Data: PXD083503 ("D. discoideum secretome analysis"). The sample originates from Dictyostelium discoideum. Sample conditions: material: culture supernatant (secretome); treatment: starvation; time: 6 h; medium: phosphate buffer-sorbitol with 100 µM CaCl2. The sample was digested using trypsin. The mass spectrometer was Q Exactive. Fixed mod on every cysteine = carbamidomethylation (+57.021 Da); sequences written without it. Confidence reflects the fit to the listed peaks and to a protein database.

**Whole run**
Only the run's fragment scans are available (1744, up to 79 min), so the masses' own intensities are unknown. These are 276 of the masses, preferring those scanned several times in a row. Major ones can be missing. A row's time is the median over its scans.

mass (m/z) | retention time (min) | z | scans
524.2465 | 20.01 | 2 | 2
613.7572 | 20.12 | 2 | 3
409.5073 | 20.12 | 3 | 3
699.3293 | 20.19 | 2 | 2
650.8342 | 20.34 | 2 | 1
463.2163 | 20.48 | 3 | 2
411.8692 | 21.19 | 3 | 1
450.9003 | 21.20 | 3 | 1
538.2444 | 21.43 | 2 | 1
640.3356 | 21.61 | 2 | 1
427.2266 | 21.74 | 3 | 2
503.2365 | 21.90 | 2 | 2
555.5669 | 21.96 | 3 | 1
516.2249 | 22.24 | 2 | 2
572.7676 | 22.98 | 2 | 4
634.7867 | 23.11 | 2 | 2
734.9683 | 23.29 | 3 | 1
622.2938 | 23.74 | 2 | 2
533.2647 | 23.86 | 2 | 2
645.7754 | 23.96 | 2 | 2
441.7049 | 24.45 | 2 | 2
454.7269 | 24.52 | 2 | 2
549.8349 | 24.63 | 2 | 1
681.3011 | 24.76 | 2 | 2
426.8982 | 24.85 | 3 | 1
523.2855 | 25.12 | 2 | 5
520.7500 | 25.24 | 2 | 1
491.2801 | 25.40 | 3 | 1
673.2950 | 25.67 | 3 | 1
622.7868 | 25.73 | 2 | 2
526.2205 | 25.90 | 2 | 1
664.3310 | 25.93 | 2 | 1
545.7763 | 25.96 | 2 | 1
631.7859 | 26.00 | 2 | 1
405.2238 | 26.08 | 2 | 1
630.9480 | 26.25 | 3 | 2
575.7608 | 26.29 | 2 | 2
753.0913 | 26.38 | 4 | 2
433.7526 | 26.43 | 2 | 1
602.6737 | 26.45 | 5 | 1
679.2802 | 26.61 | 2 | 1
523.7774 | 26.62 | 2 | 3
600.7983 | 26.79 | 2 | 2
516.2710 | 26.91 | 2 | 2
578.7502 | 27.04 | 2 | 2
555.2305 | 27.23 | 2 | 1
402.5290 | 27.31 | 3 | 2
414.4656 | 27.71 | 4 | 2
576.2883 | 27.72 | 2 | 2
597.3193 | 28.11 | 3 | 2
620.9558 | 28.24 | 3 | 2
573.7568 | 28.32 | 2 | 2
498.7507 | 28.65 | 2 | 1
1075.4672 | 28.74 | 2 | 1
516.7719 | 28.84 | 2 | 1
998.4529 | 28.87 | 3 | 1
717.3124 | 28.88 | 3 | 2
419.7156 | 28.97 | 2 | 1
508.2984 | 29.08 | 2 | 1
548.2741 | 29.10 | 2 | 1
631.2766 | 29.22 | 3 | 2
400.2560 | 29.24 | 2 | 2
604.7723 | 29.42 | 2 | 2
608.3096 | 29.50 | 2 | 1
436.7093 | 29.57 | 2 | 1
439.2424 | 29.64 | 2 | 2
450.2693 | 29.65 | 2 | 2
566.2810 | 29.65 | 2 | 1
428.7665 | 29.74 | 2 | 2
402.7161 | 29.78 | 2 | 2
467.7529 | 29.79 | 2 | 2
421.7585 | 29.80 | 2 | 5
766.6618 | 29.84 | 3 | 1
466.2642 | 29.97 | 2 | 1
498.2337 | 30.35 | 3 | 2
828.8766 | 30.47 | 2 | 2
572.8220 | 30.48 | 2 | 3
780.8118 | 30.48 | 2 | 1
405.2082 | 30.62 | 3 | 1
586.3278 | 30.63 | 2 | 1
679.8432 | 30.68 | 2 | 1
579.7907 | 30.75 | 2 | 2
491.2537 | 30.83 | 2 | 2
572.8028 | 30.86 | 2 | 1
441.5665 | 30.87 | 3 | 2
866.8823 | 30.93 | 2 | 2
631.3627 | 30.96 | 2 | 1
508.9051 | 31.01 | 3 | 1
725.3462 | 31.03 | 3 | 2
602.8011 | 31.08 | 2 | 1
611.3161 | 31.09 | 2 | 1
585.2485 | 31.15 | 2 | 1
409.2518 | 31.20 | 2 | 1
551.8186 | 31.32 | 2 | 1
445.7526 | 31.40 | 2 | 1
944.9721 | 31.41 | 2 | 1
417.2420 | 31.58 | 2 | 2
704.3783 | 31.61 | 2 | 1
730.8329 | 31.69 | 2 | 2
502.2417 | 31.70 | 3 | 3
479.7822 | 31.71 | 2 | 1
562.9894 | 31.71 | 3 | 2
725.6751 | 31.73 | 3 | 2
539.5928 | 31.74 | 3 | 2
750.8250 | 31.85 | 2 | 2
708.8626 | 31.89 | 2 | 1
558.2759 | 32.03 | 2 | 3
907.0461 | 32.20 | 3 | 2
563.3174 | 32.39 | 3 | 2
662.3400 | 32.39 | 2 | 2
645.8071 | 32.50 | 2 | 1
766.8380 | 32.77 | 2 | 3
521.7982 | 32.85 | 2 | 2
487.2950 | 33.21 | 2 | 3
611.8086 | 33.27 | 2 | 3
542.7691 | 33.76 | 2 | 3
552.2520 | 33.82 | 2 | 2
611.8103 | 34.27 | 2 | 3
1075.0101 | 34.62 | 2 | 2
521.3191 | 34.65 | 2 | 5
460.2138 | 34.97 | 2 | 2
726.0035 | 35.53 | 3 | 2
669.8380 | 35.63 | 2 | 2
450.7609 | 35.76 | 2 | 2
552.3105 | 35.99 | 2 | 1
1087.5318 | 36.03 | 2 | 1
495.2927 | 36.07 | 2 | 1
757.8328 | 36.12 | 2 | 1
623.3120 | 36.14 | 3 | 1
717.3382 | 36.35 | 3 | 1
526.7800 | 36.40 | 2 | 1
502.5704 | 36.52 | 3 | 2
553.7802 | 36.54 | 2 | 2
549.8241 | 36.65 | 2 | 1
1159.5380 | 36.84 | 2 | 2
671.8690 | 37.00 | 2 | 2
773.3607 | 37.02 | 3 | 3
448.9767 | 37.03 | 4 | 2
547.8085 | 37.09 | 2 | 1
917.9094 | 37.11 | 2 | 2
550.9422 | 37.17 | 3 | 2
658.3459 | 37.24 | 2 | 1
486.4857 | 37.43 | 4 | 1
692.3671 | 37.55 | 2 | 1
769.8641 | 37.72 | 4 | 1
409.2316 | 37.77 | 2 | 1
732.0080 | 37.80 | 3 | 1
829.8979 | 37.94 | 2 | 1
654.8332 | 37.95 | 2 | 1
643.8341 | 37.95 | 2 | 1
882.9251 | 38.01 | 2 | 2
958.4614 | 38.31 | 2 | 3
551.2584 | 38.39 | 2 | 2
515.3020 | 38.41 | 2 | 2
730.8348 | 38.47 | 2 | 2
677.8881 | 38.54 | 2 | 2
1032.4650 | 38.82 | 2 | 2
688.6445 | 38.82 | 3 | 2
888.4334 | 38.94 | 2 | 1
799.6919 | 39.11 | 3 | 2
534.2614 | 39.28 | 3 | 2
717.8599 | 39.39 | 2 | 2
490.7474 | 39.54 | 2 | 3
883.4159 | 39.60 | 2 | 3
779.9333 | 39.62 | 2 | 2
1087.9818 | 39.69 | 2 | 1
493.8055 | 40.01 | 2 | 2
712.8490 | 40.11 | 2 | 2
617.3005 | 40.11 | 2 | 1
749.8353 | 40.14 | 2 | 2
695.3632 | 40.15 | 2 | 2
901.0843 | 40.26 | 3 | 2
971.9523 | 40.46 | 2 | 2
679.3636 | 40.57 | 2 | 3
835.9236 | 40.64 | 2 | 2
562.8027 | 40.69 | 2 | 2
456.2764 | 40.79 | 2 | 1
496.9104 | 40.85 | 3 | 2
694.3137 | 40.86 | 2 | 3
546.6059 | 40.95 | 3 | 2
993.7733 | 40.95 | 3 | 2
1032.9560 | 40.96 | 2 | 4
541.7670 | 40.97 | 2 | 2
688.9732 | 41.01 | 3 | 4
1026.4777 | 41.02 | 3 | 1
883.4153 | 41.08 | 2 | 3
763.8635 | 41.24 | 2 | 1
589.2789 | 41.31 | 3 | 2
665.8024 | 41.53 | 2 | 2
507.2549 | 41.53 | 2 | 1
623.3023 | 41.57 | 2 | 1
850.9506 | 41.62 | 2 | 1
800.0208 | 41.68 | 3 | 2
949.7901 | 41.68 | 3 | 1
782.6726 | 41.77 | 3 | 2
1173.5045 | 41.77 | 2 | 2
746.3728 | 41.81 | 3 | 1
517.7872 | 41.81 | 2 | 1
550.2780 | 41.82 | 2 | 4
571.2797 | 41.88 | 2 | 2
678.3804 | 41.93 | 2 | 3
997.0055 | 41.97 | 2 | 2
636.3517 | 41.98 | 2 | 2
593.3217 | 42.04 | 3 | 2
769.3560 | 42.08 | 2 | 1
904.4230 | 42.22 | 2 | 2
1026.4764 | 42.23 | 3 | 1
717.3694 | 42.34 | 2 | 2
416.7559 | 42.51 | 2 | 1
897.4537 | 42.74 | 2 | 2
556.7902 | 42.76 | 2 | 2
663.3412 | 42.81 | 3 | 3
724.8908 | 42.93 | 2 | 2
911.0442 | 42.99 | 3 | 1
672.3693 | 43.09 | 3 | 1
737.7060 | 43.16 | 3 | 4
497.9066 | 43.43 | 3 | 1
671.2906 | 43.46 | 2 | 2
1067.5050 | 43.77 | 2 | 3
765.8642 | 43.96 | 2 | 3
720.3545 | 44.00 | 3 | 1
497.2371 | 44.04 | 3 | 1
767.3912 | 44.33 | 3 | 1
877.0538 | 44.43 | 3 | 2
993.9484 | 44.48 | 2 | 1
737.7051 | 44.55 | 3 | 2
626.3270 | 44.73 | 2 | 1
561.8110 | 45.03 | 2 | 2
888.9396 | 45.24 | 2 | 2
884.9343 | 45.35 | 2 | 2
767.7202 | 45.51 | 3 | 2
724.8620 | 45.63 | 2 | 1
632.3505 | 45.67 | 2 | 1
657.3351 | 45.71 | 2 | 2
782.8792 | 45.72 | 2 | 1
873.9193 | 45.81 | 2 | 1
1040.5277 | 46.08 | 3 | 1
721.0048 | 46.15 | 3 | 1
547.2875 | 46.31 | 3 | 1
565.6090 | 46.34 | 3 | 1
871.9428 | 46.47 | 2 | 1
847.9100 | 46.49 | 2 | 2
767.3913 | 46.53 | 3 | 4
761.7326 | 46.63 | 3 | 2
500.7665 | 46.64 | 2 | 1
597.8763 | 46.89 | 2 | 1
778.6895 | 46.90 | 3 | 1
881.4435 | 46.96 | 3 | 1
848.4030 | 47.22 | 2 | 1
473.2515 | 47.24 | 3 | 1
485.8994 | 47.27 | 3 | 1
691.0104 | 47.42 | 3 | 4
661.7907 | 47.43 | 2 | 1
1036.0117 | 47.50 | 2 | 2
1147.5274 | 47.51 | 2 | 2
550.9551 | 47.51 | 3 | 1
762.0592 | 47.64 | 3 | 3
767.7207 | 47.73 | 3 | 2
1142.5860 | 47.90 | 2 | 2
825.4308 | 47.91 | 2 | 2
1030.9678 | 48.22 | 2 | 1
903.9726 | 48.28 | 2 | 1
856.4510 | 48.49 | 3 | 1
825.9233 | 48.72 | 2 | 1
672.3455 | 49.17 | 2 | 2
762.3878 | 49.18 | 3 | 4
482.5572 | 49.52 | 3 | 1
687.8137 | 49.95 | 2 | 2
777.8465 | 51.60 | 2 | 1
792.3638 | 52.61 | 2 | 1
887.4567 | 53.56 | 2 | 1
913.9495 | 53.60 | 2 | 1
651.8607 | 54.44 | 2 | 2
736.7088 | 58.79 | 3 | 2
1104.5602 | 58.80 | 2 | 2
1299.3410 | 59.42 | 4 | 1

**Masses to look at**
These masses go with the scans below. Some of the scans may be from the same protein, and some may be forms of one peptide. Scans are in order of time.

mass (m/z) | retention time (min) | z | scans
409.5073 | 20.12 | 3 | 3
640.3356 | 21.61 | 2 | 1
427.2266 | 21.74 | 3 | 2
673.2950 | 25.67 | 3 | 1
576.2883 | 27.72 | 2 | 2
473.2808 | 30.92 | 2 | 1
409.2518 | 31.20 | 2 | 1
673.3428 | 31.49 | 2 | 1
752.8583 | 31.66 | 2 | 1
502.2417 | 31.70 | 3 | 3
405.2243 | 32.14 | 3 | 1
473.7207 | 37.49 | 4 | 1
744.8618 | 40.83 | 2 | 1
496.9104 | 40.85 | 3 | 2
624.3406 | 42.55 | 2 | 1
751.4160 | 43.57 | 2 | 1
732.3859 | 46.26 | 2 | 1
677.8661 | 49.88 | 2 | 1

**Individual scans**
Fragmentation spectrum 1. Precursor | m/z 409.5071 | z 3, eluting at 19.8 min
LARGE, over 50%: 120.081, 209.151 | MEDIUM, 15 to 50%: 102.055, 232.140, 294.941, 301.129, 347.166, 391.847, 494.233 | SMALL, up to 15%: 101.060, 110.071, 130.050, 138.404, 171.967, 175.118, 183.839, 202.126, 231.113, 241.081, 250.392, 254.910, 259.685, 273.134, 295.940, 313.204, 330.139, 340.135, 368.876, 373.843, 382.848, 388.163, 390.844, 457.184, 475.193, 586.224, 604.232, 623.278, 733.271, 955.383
Leading candidate: HYSSEEFN[+0.9840]GR, probability 99%
Source protein: Cysteine proteinase 7 (cprG, Q94504) (or a close relative)
Marked peaks: 102.055 -> imm. E | 110.071 -> imm. H | 120.081 -> imm. F | 175.118 -> y1 | 232.140 -> y2 | 273.134 -> a2 | 301.129 -> b2 | 330.139 -> y3-NH3 | 347.166 -> y3 | 388.163 -> b3 | 457.184 -> b4-H2O | 475.193 -> b4 | 494.233 -> y4 | 586.224 -> b5-H2O | 604.232 -> b5 | 623.278 -> y5 | 733.271 -> b6

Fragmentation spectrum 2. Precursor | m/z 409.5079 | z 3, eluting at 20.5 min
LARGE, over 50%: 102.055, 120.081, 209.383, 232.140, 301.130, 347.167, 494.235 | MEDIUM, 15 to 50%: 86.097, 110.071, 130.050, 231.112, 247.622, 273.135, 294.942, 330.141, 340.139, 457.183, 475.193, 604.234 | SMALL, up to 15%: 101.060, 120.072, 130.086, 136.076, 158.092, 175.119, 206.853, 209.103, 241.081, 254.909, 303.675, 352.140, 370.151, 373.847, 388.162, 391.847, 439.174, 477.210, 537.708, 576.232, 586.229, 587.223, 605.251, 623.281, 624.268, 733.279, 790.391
Same precursor as scan 1. The peaks in common include that scan's b4, b5, b6, y1, y2, y3, y4 and y5.
Leading candidate: HYSSEEFN[+0.9840]GR, probability 99%
Source protein: Cysteine proteinase 7 (cprG, Q94504) (or a close relative)
Marked peaks: 102.055 -> imm. E | 110.071 -> imm. H | 120.081 -> imm. F | 136.076 -> imm. Y | 158.092 -> y1-NH3 | 175.119 -> y1 | 232.140 -> y2 | 247.622 -> y4^2 | 273.135 -> a2 | 301.130 -> b2 | 330.141 -> y3-NH3 | 347.167 -> y3 | 370.151 -> b3-H2O | 388.162 -> b3 | 457.183 -> b4-H2O | 475.193 -> b4 | 477.210 -> y4-NH3 | 494.235 -> y4 | 586.229 -> b5-H2O | 604.234 -> b5 | 623.281 -> y5 | 733.279 -> b6

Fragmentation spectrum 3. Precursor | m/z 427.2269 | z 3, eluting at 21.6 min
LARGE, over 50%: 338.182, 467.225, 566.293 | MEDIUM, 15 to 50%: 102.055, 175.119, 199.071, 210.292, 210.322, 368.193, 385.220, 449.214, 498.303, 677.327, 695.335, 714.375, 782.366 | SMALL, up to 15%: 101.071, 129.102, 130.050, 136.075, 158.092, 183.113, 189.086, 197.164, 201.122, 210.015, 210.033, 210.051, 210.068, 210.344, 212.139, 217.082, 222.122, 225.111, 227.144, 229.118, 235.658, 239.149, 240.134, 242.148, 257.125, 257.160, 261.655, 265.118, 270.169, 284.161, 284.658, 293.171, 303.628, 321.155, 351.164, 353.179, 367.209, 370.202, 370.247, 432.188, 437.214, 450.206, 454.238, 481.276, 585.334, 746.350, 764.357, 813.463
Leading candidate: KQQLSEVEYR, probability 99%
Source protein: Cysteine proteinase 7 (cprG, Q94504)
Marked peaks: 101.071 -> imm. Q | 102.055 -> imm. E | 136.075 -> imm. Y | 158.092 -> y1-NH3 | 175.119 -> y1 | 183.113 -> internal-LS-H2O | 189.086 -> internal-SE-CO | 199.071 -> internal-SE-H2O | 201.122 -> internal-LS | 217.082 -> internal-SE | 225.111 -> y3-H2O^2 | 229.118 -> internal-EV | 239.149 -> b2-H2O | 240.134 -> b2-NH3 | 242.148 -> internal-QL | 257.125 -> internal-QQ | 257.160 -> b2 | 284.658 -> b5-NH3^2 | 293.171 -> b5^2 | 321.155 -> y2-NH3 | 338.182 -> y2 | 367.209 -> b3-H2O | 368.193 -> b3-NH3 | 385.220 -> b3 | 449.214 -> y3-H2O | 467.225 -> y3 | 481.276 -> b4-NH3 | 498.303 -> b4 | 566.293 -> y4 | 585.334 -> b5 | 677.327 -> y5-H2O | 695.335 -> y5 | 714.375 -> b6 | 764.357 -> y6-H2O | 782.366 -> y6

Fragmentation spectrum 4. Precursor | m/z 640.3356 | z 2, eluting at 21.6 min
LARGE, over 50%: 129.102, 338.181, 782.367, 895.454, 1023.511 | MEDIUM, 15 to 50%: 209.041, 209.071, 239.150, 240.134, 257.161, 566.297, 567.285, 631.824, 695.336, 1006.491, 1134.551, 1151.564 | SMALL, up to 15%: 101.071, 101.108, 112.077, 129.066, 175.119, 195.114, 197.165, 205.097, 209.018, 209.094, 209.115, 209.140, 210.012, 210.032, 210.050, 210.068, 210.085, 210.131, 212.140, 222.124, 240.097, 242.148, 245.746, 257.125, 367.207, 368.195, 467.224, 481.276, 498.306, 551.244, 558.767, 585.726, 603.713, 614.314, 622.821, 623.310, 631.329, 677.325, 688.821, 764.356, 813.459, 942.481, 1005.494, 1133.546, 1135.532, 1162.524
The same neutral mass as scan 3, at another charge and at about the same time. The peaks in common include that scan's b2, b4, y1, y2, y3, y4, y5 and y6.
Leading candidate: KQQLSEVEYR, probability 99%
Source protein: Cysteine proteinase 7 (cprG, Q94504)
Marked peaks: 101.071 -> imm. Q | 101.108 -> a1 | 175.119 -> y1 | 239.150 -> b2-H2O | 240.134 -> b2-NH3 | 242.148 -> internal-QL | 257.125 -> internal-QQ | 257.161 -> b2 | 338.181 -> y2 | 367.207 -> b3-H2O | 368.195 -> b3-NH3 | 467.224 -> y3 | 481.276 -> b4-NH3 | 498.306 -> b4 | 566.297 -> y4 | 567.285 -> y9-H2O^2 | 631.329 -> precursor-H2O^2 | 631.824 -> precursor-NH3^2 | 677.325 -> y5-H2O | 695.336 -> y5 | 764.356 -> y6-H2O | 782.367 -> y6 | 813.459 -> b7 | 895.454 -> y7 | 942.481 -> b8 | 1005.494 -> y8-H2O | 1006.491 -> y8-NH3 | 1023.511 -> y8 | 1133.546 -> y9-H2O | 1134.551 -> y9-NH3 | 1151.564 -> y9

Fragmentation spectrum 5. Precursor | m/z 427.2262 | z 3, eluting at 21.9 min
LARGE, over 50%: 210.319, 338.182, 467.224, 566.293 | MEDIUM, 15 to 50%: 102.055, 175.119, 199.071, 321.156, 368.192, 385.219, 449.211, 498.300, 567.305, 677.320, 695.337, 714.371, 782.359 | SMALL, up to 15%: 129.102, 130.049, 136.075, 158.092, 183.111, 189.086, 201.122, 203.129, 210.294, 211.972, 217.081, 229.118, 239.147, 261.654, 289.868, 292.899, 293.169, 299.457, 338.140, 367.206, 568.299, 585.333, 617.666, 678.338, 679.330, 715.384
The same neutral mass as scan 4, at another charge and at about the same time. The peaks in common include that scan's b4, y1, y2, y3, y4, y5 and y6.
Leading candidate: KQQLSEVEYR, probability 99%
Source protein: Cysteine proteinase 7 (cprG, Q94504)
Marked peaks: 102.055 -> imm. E | 136.075 -> imm. Y | 158.092 -> y1-NH3 | 175.119 -> y1 | 183.111 -> internal-LS-H2O | 189.086 -> internal-SE-CO | 199.071 -> internal-SE-H2O | 201.122 -> internal-LS | 217.081 -> internal-SE | 229.118 -> internal-EV | 239.147 -> b2-H2O | 293.169 -> b5^2 | 321.156 -> y2-NH3 | 338.182 -> y2 | 367.206 -> b3-H2O | 368.192 -> b3-NH3 | 385.219 -> b3 | 449.211 -> y3-H2O | 467.224 -> y3 | 498.300 -> b4 | 566.293 -> y4 | 568.299 -> b5-NH3 | 585.333 -> b5 | 677.320 -> y5-H2O | 695.337 -> y5 | 714.371 -> b6 | 782.359 -> y6

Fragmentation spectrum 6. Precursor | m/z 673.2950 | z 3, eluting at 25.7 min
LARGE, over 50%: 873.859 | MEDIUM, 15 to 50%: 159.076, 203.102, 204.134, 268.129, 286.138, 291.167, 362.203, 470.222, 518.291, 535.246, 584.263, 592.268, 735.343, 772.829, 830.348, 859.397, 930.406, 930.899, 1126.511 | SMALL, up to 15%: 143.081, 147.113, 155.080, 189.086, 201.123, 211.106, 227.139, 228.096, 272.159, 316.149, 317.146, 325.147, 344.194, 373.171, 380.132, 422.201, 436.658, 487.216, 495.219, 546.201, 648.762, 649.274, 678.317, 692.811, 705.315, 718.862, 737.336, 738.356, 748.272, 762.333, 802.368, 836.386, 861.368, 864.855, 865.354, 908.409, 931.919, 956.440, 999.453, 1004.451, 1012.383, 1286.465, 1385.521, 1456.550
Leading candidate: SAISDCGRGDYTGCGVASGK, probability 99%
Source protein: Secreted protein B (29C, Q23911)
Marked peaks: 147.113 -> y1 | 159.076 -> b2 | 201.123 -> internal-IS | 204.134 -> y2 | 272.159 -> b3 | 291.167 -> y3 | 316.149 -> internal-ISD | 344.194 -> y4-H2O | 362.203 -> y4 | 518.291 -> y6 | 678.317 -> y7 | 692.811 -> y14^2 | 735.343 -> y8 | 772.829 -> y15^2 | 830.348 -> y16^2 | 836.386 -> y9 | 864.855 -> y17-H2O^2 | 865.354 -> y17-NH3^2 | 873.859 -> y17^2 | 930.406 -> y18^2 | 999.453 -> y10

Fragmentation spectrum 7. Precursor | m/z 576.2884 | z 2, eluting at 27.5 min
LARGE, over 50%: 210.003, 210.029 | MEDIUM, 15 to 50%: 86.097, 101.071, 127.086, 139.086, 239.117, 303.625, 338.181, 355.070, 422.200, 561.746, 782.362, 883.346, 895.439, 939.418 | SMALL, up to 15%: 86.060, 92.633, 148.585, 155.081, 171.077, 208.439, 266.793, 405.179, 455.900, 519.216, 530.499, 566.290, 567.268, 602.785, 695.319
Relative to scan 4, the neutral mass is about 128.09 Da lighter. Recurring here: that scan's y2, y4, y6 and y7.
Leading candidate: QQLSEVEYR, probability 99%
Source protein: Cysteine proteinase 7 (cprG, Q94504)
Marked peaks: 86.097 -> imm. L/I | 101.071 -> a1 | 239.117 -> b2-H2O | 338.181 -> y2 | 566.290 -> y4 | 782.362 -> y6 | 895.439 -> y7

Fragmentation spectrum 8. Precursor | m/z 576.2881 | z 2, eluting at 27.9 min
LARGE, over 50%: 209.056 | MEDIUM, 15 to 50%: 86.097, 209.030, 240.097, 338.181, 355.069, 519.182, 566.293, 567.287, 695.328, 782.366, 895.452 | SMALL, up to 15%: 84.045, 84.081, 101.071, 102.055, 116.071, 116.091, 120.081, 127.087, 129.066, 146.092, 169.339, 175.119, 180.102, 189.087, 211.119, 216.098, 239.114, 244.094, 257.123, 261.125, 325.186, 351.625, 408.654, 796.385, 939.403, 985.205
The same precursor as scan 7 and at about the same time. Shared peaks include scan 7's y2, y4, y6 and y7.
Leading candidate: QQLSEVEYR, probability 99%
Source protein: Cysteine proteinase 7 (cprG, Q94504)
Marked peaks: 84.045 -> imm. E-H2O | 86.097 -> imm. L/I | 101.071 -> a1 | 102.055 -> imm. E | 175.119 -> y1 | 239.114 -> b2-H2O | 240.097 -> b2-NH3 | 257.123 -> b2 | 338.181 -> y2 | 566.293 -> y4 | 567.287 -> precursor-H2O^2 | 695.328 -> y5 | 782.366 -> y6 | 796.385 -> b7-H2O | 895.452 -> y7

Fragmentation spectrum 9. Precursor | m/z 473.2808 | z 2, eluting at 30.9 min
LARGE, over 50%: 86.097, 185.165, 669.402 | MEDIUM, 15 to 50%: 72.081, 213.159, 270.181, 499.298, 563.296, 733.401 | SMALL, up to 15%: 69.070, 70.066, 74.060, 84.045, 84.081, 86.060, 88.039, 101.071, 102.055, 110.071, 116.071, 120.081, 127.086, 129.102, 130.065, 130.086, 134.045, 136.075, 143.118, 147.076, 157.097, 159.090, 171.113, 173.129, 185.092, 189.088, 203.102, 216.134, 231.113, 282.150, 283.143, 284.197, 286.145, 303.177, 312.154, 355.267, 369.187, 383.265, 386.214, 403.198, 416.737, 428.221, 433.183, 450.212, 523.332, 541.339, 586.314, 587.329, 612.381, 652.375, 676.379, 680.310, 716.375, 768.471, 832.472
Leading candidate: IVGILM[+15.9949]RQ, probability 99%
Source protein: Secreted protein B (29C, Q23911)
Marked peaks: 72.081 -> imm. V | 84.045 -> imm. Q-NH3 | 86.097 -> imm. L/I | 101.071 -> imm. Q | 129.102 -> internal-VG-CO | 143.118 -> internal-GI-CO | 147.076 -> y1 | 157.097 -> internal-VG | 171.113 -> internal-GI | 185.165 -> a2 | 213.159 -> b2 | 270.181 -> b3 | 282.150 -> y4^2 | 284.197 -> internal-GIL | 303.177 -> y2 | 355.267 -> a4 | 383.265 -> b4 | 386.214 -> y3-CH4SO | 416.737 -> y7^2 | 433.183 -> y3-NH3 | 450.212 -> y3 | 499.298 -> y4-CH4SO | 563.296 -> y4 | 612.381 -> y5-CH4SO | 669.402 -> y6-CH4SO | 676.379 -> y5 | 716.375 -> y6-NH3 | 733.401 -> y6 | 768.471 -> y7-CH4SO | 832.472 -> y7

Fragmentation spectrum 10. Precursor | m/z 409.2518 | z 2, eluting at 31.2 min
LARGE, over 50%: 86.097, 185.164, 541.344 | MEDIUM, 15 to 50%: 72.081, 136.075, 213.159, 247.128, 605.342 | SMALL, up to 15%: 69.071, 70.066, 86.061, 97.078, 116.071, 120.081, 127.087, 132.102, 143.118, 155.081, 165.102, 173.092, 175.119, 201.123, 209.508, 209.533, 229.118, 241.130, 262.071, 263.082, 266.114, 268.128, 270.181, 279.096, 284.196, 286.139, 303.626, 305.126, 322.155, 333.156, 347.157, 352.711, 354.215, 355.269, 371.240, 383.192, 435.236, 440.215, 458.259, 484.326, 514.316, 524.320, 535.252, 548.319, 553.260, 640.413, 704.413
Compared with scan 9, the neutral mass is about 128.06 Da lighter. The peaks in common include scan 9's b2 and b3. Moved by the same mass: scan 9's y2 to 175.119 (y1 here), y3 to 322.155 (y2 here), y4 to 435.236 (y3 here), y5 to 548.319 (y4 here), y6 to 605.342 (y5 here).
Leading candidate: IVGILM[+15.9949]R, probability 99%
Source protein: Secreted protein B (29C, Q23911)
Marked peaks: 72.081 -> imm. V | 86.097 -> imm. L/I | 175.119 -> y1 | 185.164 -> a2 | 213.159 -> b2 | 270.181 -> b3 | 284.196 -> internal-GIL | 305.126 -> y2-NH3 | 322.155 -> y2 | 352.711 -> y6^2 | 371.240 -> y3-CH4SO | 435.236 -> y3 | 484.326 -> y4-CH4SO | 541.344 -> y5-CH4SO | 548.319 -> y4 | 605.342 -> y5 | 640.413 -> y6-CH4SO | 704.413 -> y6

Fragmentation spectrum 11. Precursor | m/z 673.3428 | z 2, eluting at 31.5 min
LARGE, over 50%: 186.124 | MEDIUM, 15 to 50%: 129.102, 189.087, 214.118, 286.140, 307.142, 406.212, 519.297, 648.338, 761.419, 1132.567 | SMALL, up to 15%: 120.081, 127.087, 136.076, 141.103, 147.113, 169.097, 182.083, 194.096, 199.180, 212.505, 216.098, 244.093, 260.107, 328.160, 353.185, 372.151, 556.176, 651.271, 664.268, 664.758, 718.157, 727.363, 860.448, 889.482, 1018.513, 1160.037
Leading candidate: NVNEQLEIVCK, probability 99%
Source protein: Palmitoyl-protein thioesterase 1 (ppt1, Q54N35)
Marked peaks: 129.102 -> y1-H2O | 147.113 -> y1 | 186.124 -> a2 | 214.118 -> b2 | 216.098 -> internal-NE-CO | 244.093 -> internal-NE | 260.107 -> internal-VC | 307.142 -> y2 | 328.160 -> b3 | 372.151 -> internal-NEQ | 406.212 -> y3 | 519.297 -> y4 | 648.338 -> y5 | 761.419 -> y6 | 889.482 -> y7 | 1132.567 -> y9

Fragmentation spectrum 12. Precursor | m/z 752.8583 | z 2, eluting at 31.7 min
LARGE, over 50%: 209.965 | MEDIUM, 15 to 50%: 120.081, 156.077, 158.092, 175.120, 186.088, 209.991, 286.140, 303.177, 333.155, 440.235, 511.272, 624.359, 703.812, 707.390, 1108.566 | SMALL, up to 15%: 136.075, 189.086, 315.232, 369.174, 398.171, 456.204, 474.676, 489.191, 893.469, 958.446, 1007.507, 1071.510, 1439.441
Leading candidate: NAFTNWM[+15.9949]IAHQR, probability 98%
Source protein: Cysteine proteinase 7 (cprG, Q94504) (or a close relative)
Marked peaks: 120.081 -> imm. F | 158.092 -> a2 | 175.120 -> y1 | 186.088 -> b2 | 303.177 -> y2 | 333.155 -> b3 | 440.235 -> y3 | 511.272 -> y4 | 624.359 -> y5 | 707.390 -> y6-CH4SO | 893.469 -> y7-CH4SO | 1071.510 -> y8 | 1108.566 -> y9-CH4SO

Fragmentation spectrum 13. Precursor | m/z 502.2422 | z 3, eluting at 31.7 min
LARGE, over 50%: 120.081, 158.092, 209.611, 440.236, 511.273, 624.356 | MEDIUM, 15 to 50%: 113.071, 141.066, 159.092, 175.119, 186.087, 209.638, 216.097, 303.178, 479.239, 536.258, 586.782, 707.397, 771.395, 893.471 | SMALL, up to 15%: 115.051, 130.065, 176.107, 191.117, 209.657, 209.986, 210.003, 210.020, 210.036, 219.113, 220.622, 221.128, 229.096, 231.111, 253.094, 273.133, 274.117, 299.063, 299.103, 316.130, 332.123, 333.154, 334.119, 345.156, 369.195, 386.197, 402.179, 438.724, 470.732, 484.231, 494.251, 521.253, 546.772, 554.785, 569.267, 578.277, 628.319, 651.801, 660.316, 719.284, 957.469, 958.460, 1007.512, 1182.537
The same neutral mass as scan 12, in a different charge state and at about the same time. The peaks in common include that scan's b2, b3, y1, y2, y3, y4 and y5.
Leading candidate: NAFTNWM[+15.9949]IAHQR, probability 99%
Source protein: Cysteine proteinase 7 (cprG, Q94504) (or a close relative)
Marked peaks: 120.081 -> imm. F | 158.092 -> a2 | 159.092 -> imm. W | 175.119 -> y1 | 186.087 -> b2 | 191.117 -> internal-AF-CO | 216.097 -> internal-TN | 219.113 -> internal-AF | 220.622 -> y3^2 | 303.178 -> y2 | 316.130 -> b3-NH3 | 333.154 -> b3 | 334.119 -> internal-WM[+15.9949] | 386.197 -> y6^2 | 402.179 -> internal-TNW | 440.236 -> y3 | 470.732 -> y7-NH3^2 | 479.239 -> y7^2 | 494.251 -> y4-NH3 | 511.273 -> y4 | 536.258 -> y8^2 | 554.785 -> y9-CH4SO^2 | 578.277 -> y9-NH3^2 | 586.782 -> y9^2 | 624.356 -> y5 | 628.319 -> y10-CH4SO^2 | 651.801 -> y10-NH3^2 | 660.316 -> y10^2 | 707.397 -> y6-CH4SO | 771.395 -> y6 | 893.471 -> y7-CH4SO | 957.469 -> y7 | 1007.512 -> y8-CH4SO

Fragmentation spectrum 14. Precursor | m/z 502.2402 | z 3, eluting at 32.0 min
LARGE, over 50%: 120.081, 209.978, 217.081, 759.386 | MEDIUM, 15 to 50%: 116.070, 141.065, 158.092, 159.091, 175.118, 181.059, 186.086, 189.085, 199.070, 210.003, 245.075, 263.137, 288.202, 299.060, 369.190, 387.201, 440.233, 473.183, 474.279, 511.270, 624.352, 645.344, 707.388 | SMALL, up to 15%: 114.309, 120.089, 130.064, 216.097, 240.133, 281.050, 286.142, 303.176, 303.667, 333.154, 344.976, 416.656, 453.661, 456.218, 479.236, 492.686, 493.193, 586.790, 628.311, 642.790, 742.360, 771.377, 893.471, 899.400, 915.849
Same neutral mass as scan 12, in a different charge state and at about the same time. Shared peaks include that scan's b2, b3, y1, y2, y3, y4 and y5.
Leading candidate: NAFTNWM[+15.9949]IAHQR, probability 99%
Source protein: Cysteine proteinase 7 (cprG, Q94504) (or a close relative)
Marked peaks: 120.081 -> imm. F | 158.092 -> a2 | 159.091 -> imm. W | 175.118 -> y1 | 186.086 -> b2 | 303.176 -> y2 | 333.154 -> b3 | 440.233 -> y3 | 479.236 -> y7^2 | 511.270 -> y4 | 624.352 -> y5 | 707.388 -> y6-CH4SO | 893.471 -> y7-CH4SO

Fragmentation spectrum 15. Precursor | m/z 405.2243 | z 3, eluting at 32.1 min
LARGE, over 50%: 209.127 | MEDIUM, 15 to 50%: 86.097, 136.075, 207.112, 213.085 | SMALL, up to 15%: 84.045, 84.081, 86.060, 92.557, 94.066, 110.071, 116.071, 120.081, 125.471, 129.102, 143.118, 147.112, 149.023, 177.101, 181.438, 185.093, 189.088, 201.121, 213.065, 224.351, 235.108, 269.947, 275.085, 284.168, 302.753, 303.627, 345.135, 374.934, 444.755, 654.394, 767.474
Leading candidate: AYPDISLVAHK, probability 75%
Source protein: Peptidase S53 domain-containing protein (DDB_G0272028, Q86AG5), if the peptide is right
Marked peaks: 84.081 -> imm. K-NH3 | 86.097 -> imm. L/I | 110.071 -> imm. H | 129.102 -> y1-H2O | 136.075 -> imm. Y | 147.112 -> y1 | 207.112 -> a2 | 235.108 -> b2 | 284.168 -> y2 | 654.394 -> y6 | 767.474 -> y7

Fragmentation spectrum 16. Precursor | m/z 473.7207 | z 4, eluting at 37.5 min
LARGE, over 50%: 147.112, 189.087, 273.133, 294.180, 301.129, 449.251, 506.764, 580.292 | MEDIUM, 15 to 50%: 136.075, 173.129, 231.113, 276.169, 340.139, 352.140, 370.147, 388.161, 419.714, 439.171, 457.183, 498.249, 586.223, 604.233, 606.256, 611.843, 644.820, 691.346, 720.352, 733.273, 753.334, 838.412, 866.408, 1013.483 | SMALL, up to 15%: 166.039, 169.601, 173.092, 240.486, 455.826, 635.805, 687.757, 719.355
Against scan 2, the neutral mass is about 665.35 Da heavier. The peaks in common include scan 2's b2, b3, b5 and b6. Moved by the same mass, divided by the ion's charge: that scan's y4^2 to 580.292 (y9^2 here).
Leading candidate: HYSSEEFN[+0.9840]GRYNIFK, probability 95%
Source protein: Cysteine proteinase 7 (cprG, Q94504)
Marked peaks: 136.075 -> imm. Y | 147.112 -> y1 | 273.133 -> a2 | 276.169 -> y2-H2O | 294.180 -> y2 | 301.129 -> b2 | 370.147 -> b3-H2O | 388.161 -> b3 | 449.251 -> y7^2 | 457.183 -> b4-H2O | 498.249 -> y8-NH3^2 | 506.764 -> y8^2 | 580.292 -> y9^2 | 586.223 -> b5-H2O | 604.233 -> b5 | 635.805 -> y10-H2O^2 | 644.820 -> y10^2 | 733.273 -> b6

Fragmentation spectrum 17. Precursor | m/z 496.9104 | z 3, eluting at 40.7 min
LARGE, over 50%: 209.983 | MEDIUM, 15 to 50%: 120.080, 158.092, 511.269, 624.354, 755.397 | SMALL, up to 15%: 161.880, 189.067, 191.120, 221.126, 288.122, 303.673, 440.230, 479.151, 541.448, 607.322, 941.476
Against scan 14, this peptide measures about 15.99 Da lighter. Recurring here: that scan's y3, y4 and y5.
Leading candidate: NAFTNWMIAHQR, probability 90%
Source protein: Cysteine proteinase 7 (cprG, Q94504) (or a close relative)
Marked peaks: 120.080 -> imm. F | 158.092 -> a2 | 440.230 -> y3 | 511.269 -> y4 | 607.322 -> y5-NH3 | 624.354 -> y5 | 755.397 -> y6 | 941.476 -> y7

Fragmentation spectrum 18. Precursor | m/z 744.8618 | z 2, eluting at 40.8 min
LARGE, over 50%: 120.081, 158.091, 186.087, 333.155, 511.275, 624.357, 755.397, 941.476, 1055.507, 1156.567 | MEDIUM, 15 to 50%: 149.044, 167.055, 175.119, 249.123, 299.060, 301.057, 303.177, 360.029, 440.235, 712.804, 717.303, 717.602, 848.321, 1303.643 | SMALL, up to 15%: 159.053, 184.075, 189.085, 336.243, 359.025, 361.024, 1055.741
The same neutral mass as scan 17, at another charge and at about the same time. The peaks in common include that scan's y3, y4, y5, y6 and y7.
Leading candidate: NAFTNWMIAHQR, probability 99%
Source protein: Cysteine proteinase 7 (cprG, Q94504) (or a close relative)
Marked peaks: 120.081 -> imm. F | 158.091 -> a2 | 175.119 -> y1 | 186.087 -> b2 | 249.123 -> internal-FT | 303.177 -> y2 | 333.155 -> b3 | 440.235 -> y3 | 511.275 -> y4 | 624.357 -> y5 | 717.303 -> b6-NH3 | 755.397 -> y6 | 941.476 -> y7 | 1156.567 -> y9 | 1303.643 -> y10

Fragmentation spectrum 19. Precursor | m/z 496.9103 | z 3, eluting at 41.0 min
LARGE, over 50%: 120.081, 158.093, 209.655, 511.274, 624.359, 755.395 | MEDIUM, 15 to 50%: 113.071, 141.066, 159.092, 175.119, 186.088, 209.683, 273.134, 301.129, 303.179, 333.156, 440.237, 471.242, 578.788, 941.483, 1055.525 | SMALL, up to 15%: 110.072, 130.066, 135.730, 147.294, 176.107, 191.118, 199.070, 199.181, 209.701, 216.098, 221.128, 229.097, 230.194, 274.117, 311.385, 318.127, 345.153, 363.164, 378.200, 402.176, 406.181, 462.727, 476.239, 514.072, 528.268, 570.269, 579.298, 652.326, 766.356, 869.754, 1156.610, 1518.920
Same neutral mass as scan 18, at another charge and at about the same time. The peaks in common include scan 18's b3, y1, y2, y3, y4, y5, y6 and y7.
Leading candidate: NAFTNWMIAHQR, probability 99%
Source protein: Cysteine proteinase 7 (cprG, Q94504) (or a close relative)
Marked peaks: 110.072 -> imm. H | 120.081 -> imm. F | 158.093 -> a2 | 159.092 -> imm. W | 175.119 -> y1 | 186.088 -> b2 | 216.098 -> internal-TN | 273.134 -> internal-NW-CO | 301.129 -> internal-NW | 303.179 -> y2 | 318.127 -> internal-WM | 333.156 -> b3 | 345.153 -> internal-FTN-H2O | 363.164 -> internal-FTN | 378.200 -> y6^2 | 402.176 -> internal-TNW | 440.237 -> y3 | 462.727 -> y7-NH3^2 | 471.242 -> y7^2 | 511.274 -> y4 | 528.268 -> y8^2 | 570.269 -> y9-NH3^2 | 578.788 -> y9^2 | 624.359 -> y5 | 652.326 -> y10^2 | 755.395 -> y6 | 941.483 -> y7 | 1055.525 -> y8

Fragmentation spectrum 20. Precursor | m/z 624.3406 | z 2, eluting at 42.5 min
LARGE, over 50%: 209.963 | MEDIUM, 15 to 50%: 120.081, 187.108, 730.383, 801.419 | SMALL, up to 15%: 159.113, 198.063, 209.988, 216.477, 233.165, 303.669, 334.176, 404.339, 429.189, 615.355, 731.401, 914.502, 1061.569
Leading candidate: SVFLADINNVR, probability 99%
Source protein: Palmitoyl-protein thioesterase 1 (ppt1, Q54N35)
Marked peaks: 120.081 -> imm. F | 159.113 -> a2 | 187.108 -> b2 | 334.176 -> b3 | 615.355 -> y5 | 730.383 -> y6 | 801.419 -> y7 | 914.502 -> y8 | 1061.569 -> y9

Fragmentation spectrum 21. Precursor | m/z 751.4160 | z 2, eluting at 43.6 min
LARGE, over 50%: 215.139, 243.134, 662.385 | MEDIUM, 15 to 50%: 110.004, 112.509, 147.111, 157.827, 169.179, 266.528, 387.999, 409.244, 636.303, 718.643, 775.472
Leading candidate: ELIENQLPGVYVK, probability 90%
Source protein: Palmitoyl-protein thioesterase 1 (ppt1, Q54N35)
Marked peaks: 147.111 -> y1 | 215.139 -> a2 | 243.134 -> b2 | 409.244 -> y3 | 662.385 -> y6 | 775.472 -> y7

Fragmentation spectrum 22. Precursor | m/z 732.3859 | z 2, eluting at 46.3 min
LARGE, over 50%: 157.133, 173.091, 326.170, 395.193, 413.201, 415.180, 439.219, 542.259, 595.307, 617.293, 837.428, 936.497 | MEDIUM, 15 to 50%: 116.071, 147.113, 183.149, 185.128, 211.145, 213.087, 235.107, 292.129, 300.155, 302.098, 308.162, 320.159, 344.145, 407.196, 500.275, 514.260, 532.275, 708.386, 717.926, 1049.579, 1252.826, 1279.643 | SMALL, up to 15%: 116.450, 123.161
Leading candidate: IADDLVELGVYEK, probability 99%
Source protein: Palmitoyl-protein thioesterase 1 (ppt1, Q54N35)
Marked peaks: 147.113 -> y1 | 157.133 -> a2 | 185.128 -> b2 | 300.155 -> b3 | 302.098 -> internal-ADD | 320.159 -> internal-GVY | 344.145 -> internal-DDL | 415.180 -> b4 | 439.219 -> y3 | 595.307 -> y5 | 708.386 -> y6 | 837.428 -> y7 | 936.497 -> y8 | 1049.579 -> y9 | 1279.643 -> y11

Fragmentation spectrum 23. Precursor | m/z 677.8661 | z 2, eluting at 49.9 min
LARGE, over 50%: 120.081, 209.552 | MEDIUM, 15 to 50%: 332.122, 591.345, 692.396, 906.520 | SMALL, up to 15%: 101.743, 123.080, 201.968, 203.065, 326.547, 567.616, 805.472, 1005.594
Leading candidate: DSFVTITPSFIK, probability 99%
Source protein: Peptidase S53 domain-containing protein (DDB_G0272028, Q86AG5)
Marked peaks: 120.081 -> imm. F | 203.065 -> b2 | 332.122 -> b3-H2O | 591.345 -> y5 | 692.396 -> y6 | 805.472 -> y7 | 906.520 -> y8 | 1005.594 -> y9

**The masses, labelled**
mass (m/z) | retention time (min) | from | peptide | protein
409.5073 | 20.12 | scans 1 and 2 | HYSSEEFN[+0.9840]GR | cprG (or a close relative)
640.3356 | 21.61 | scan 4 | KQQLSEVEYR | cprG
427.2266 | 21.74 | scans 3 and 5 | KQQLSEVEYR | cprG
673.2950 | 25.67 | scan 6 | SAISDCGRGDYTGCGVASGK | 29C
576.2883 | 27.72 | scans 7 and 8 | QQLSEVEYR | cprG
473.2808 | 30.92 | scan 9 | IVGILM[+15.9949]RQ | 29C
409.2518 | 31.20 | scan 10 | IVGILM[+15.9949]R | 29C
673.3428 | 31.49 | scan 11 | NVNEQLEIVCK | ppt1
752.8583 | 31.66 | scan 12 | NAFTNWM[+15.9949]IAHQR | cprG (or a close relative)
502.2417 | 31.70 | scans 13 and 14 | NAFTNWM[+15.9949]IAHQR | cprG (or a close relative)
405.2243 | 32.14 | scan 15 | AYPDISLVAHK (uncertain) | Peptidase S53 domain-containing protein (Q86AG5), if the peptide is right
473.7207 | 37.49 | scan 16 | HYSSEEFN[+0.9840]GRYNIFK | cprG
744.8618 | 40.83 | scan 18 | NAFTNWMIAHQR | cprG (or a close relative)
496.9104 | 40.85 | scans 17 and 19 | NAFTNWMIAHQR | cprG (or a close relative)
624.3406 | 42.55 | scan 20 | SVFLADINNVR | ppt1
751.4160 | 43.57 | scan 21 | ELIENQLPGVYVK | ppt1
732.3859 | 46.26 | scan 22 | IADDLVELGVYEK | ppt1
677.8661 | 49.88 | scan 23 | DSFVTITPSFIK | Peptidase S53 domain-containing protein (Q86AG5)

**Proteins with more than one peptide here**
- Scans 1, 2, 3, 4, 5, 7, 8, 12, 13, 14, 16, 17, 18 and 19: 5 peptides of Cysteine proteinase 7 (cprG, Q94504). These scans cover residues 18-54 of its 460 residues. 2 of the peptides could also come from a close relative.
- Scans 6, 9 and 10: 3 peptides of Secreted protein B (29C, Q23911). These scans cover residues 157-184 of its 184 residues.
- Scans 11, 20, 21 and 22: 4 peptides of Palmitoyl-protein thioesterase 1 (ppt1, Q54N35). These scans cover residues 48-60, 79-89, 154-166 and 191-201 of its 303 residues.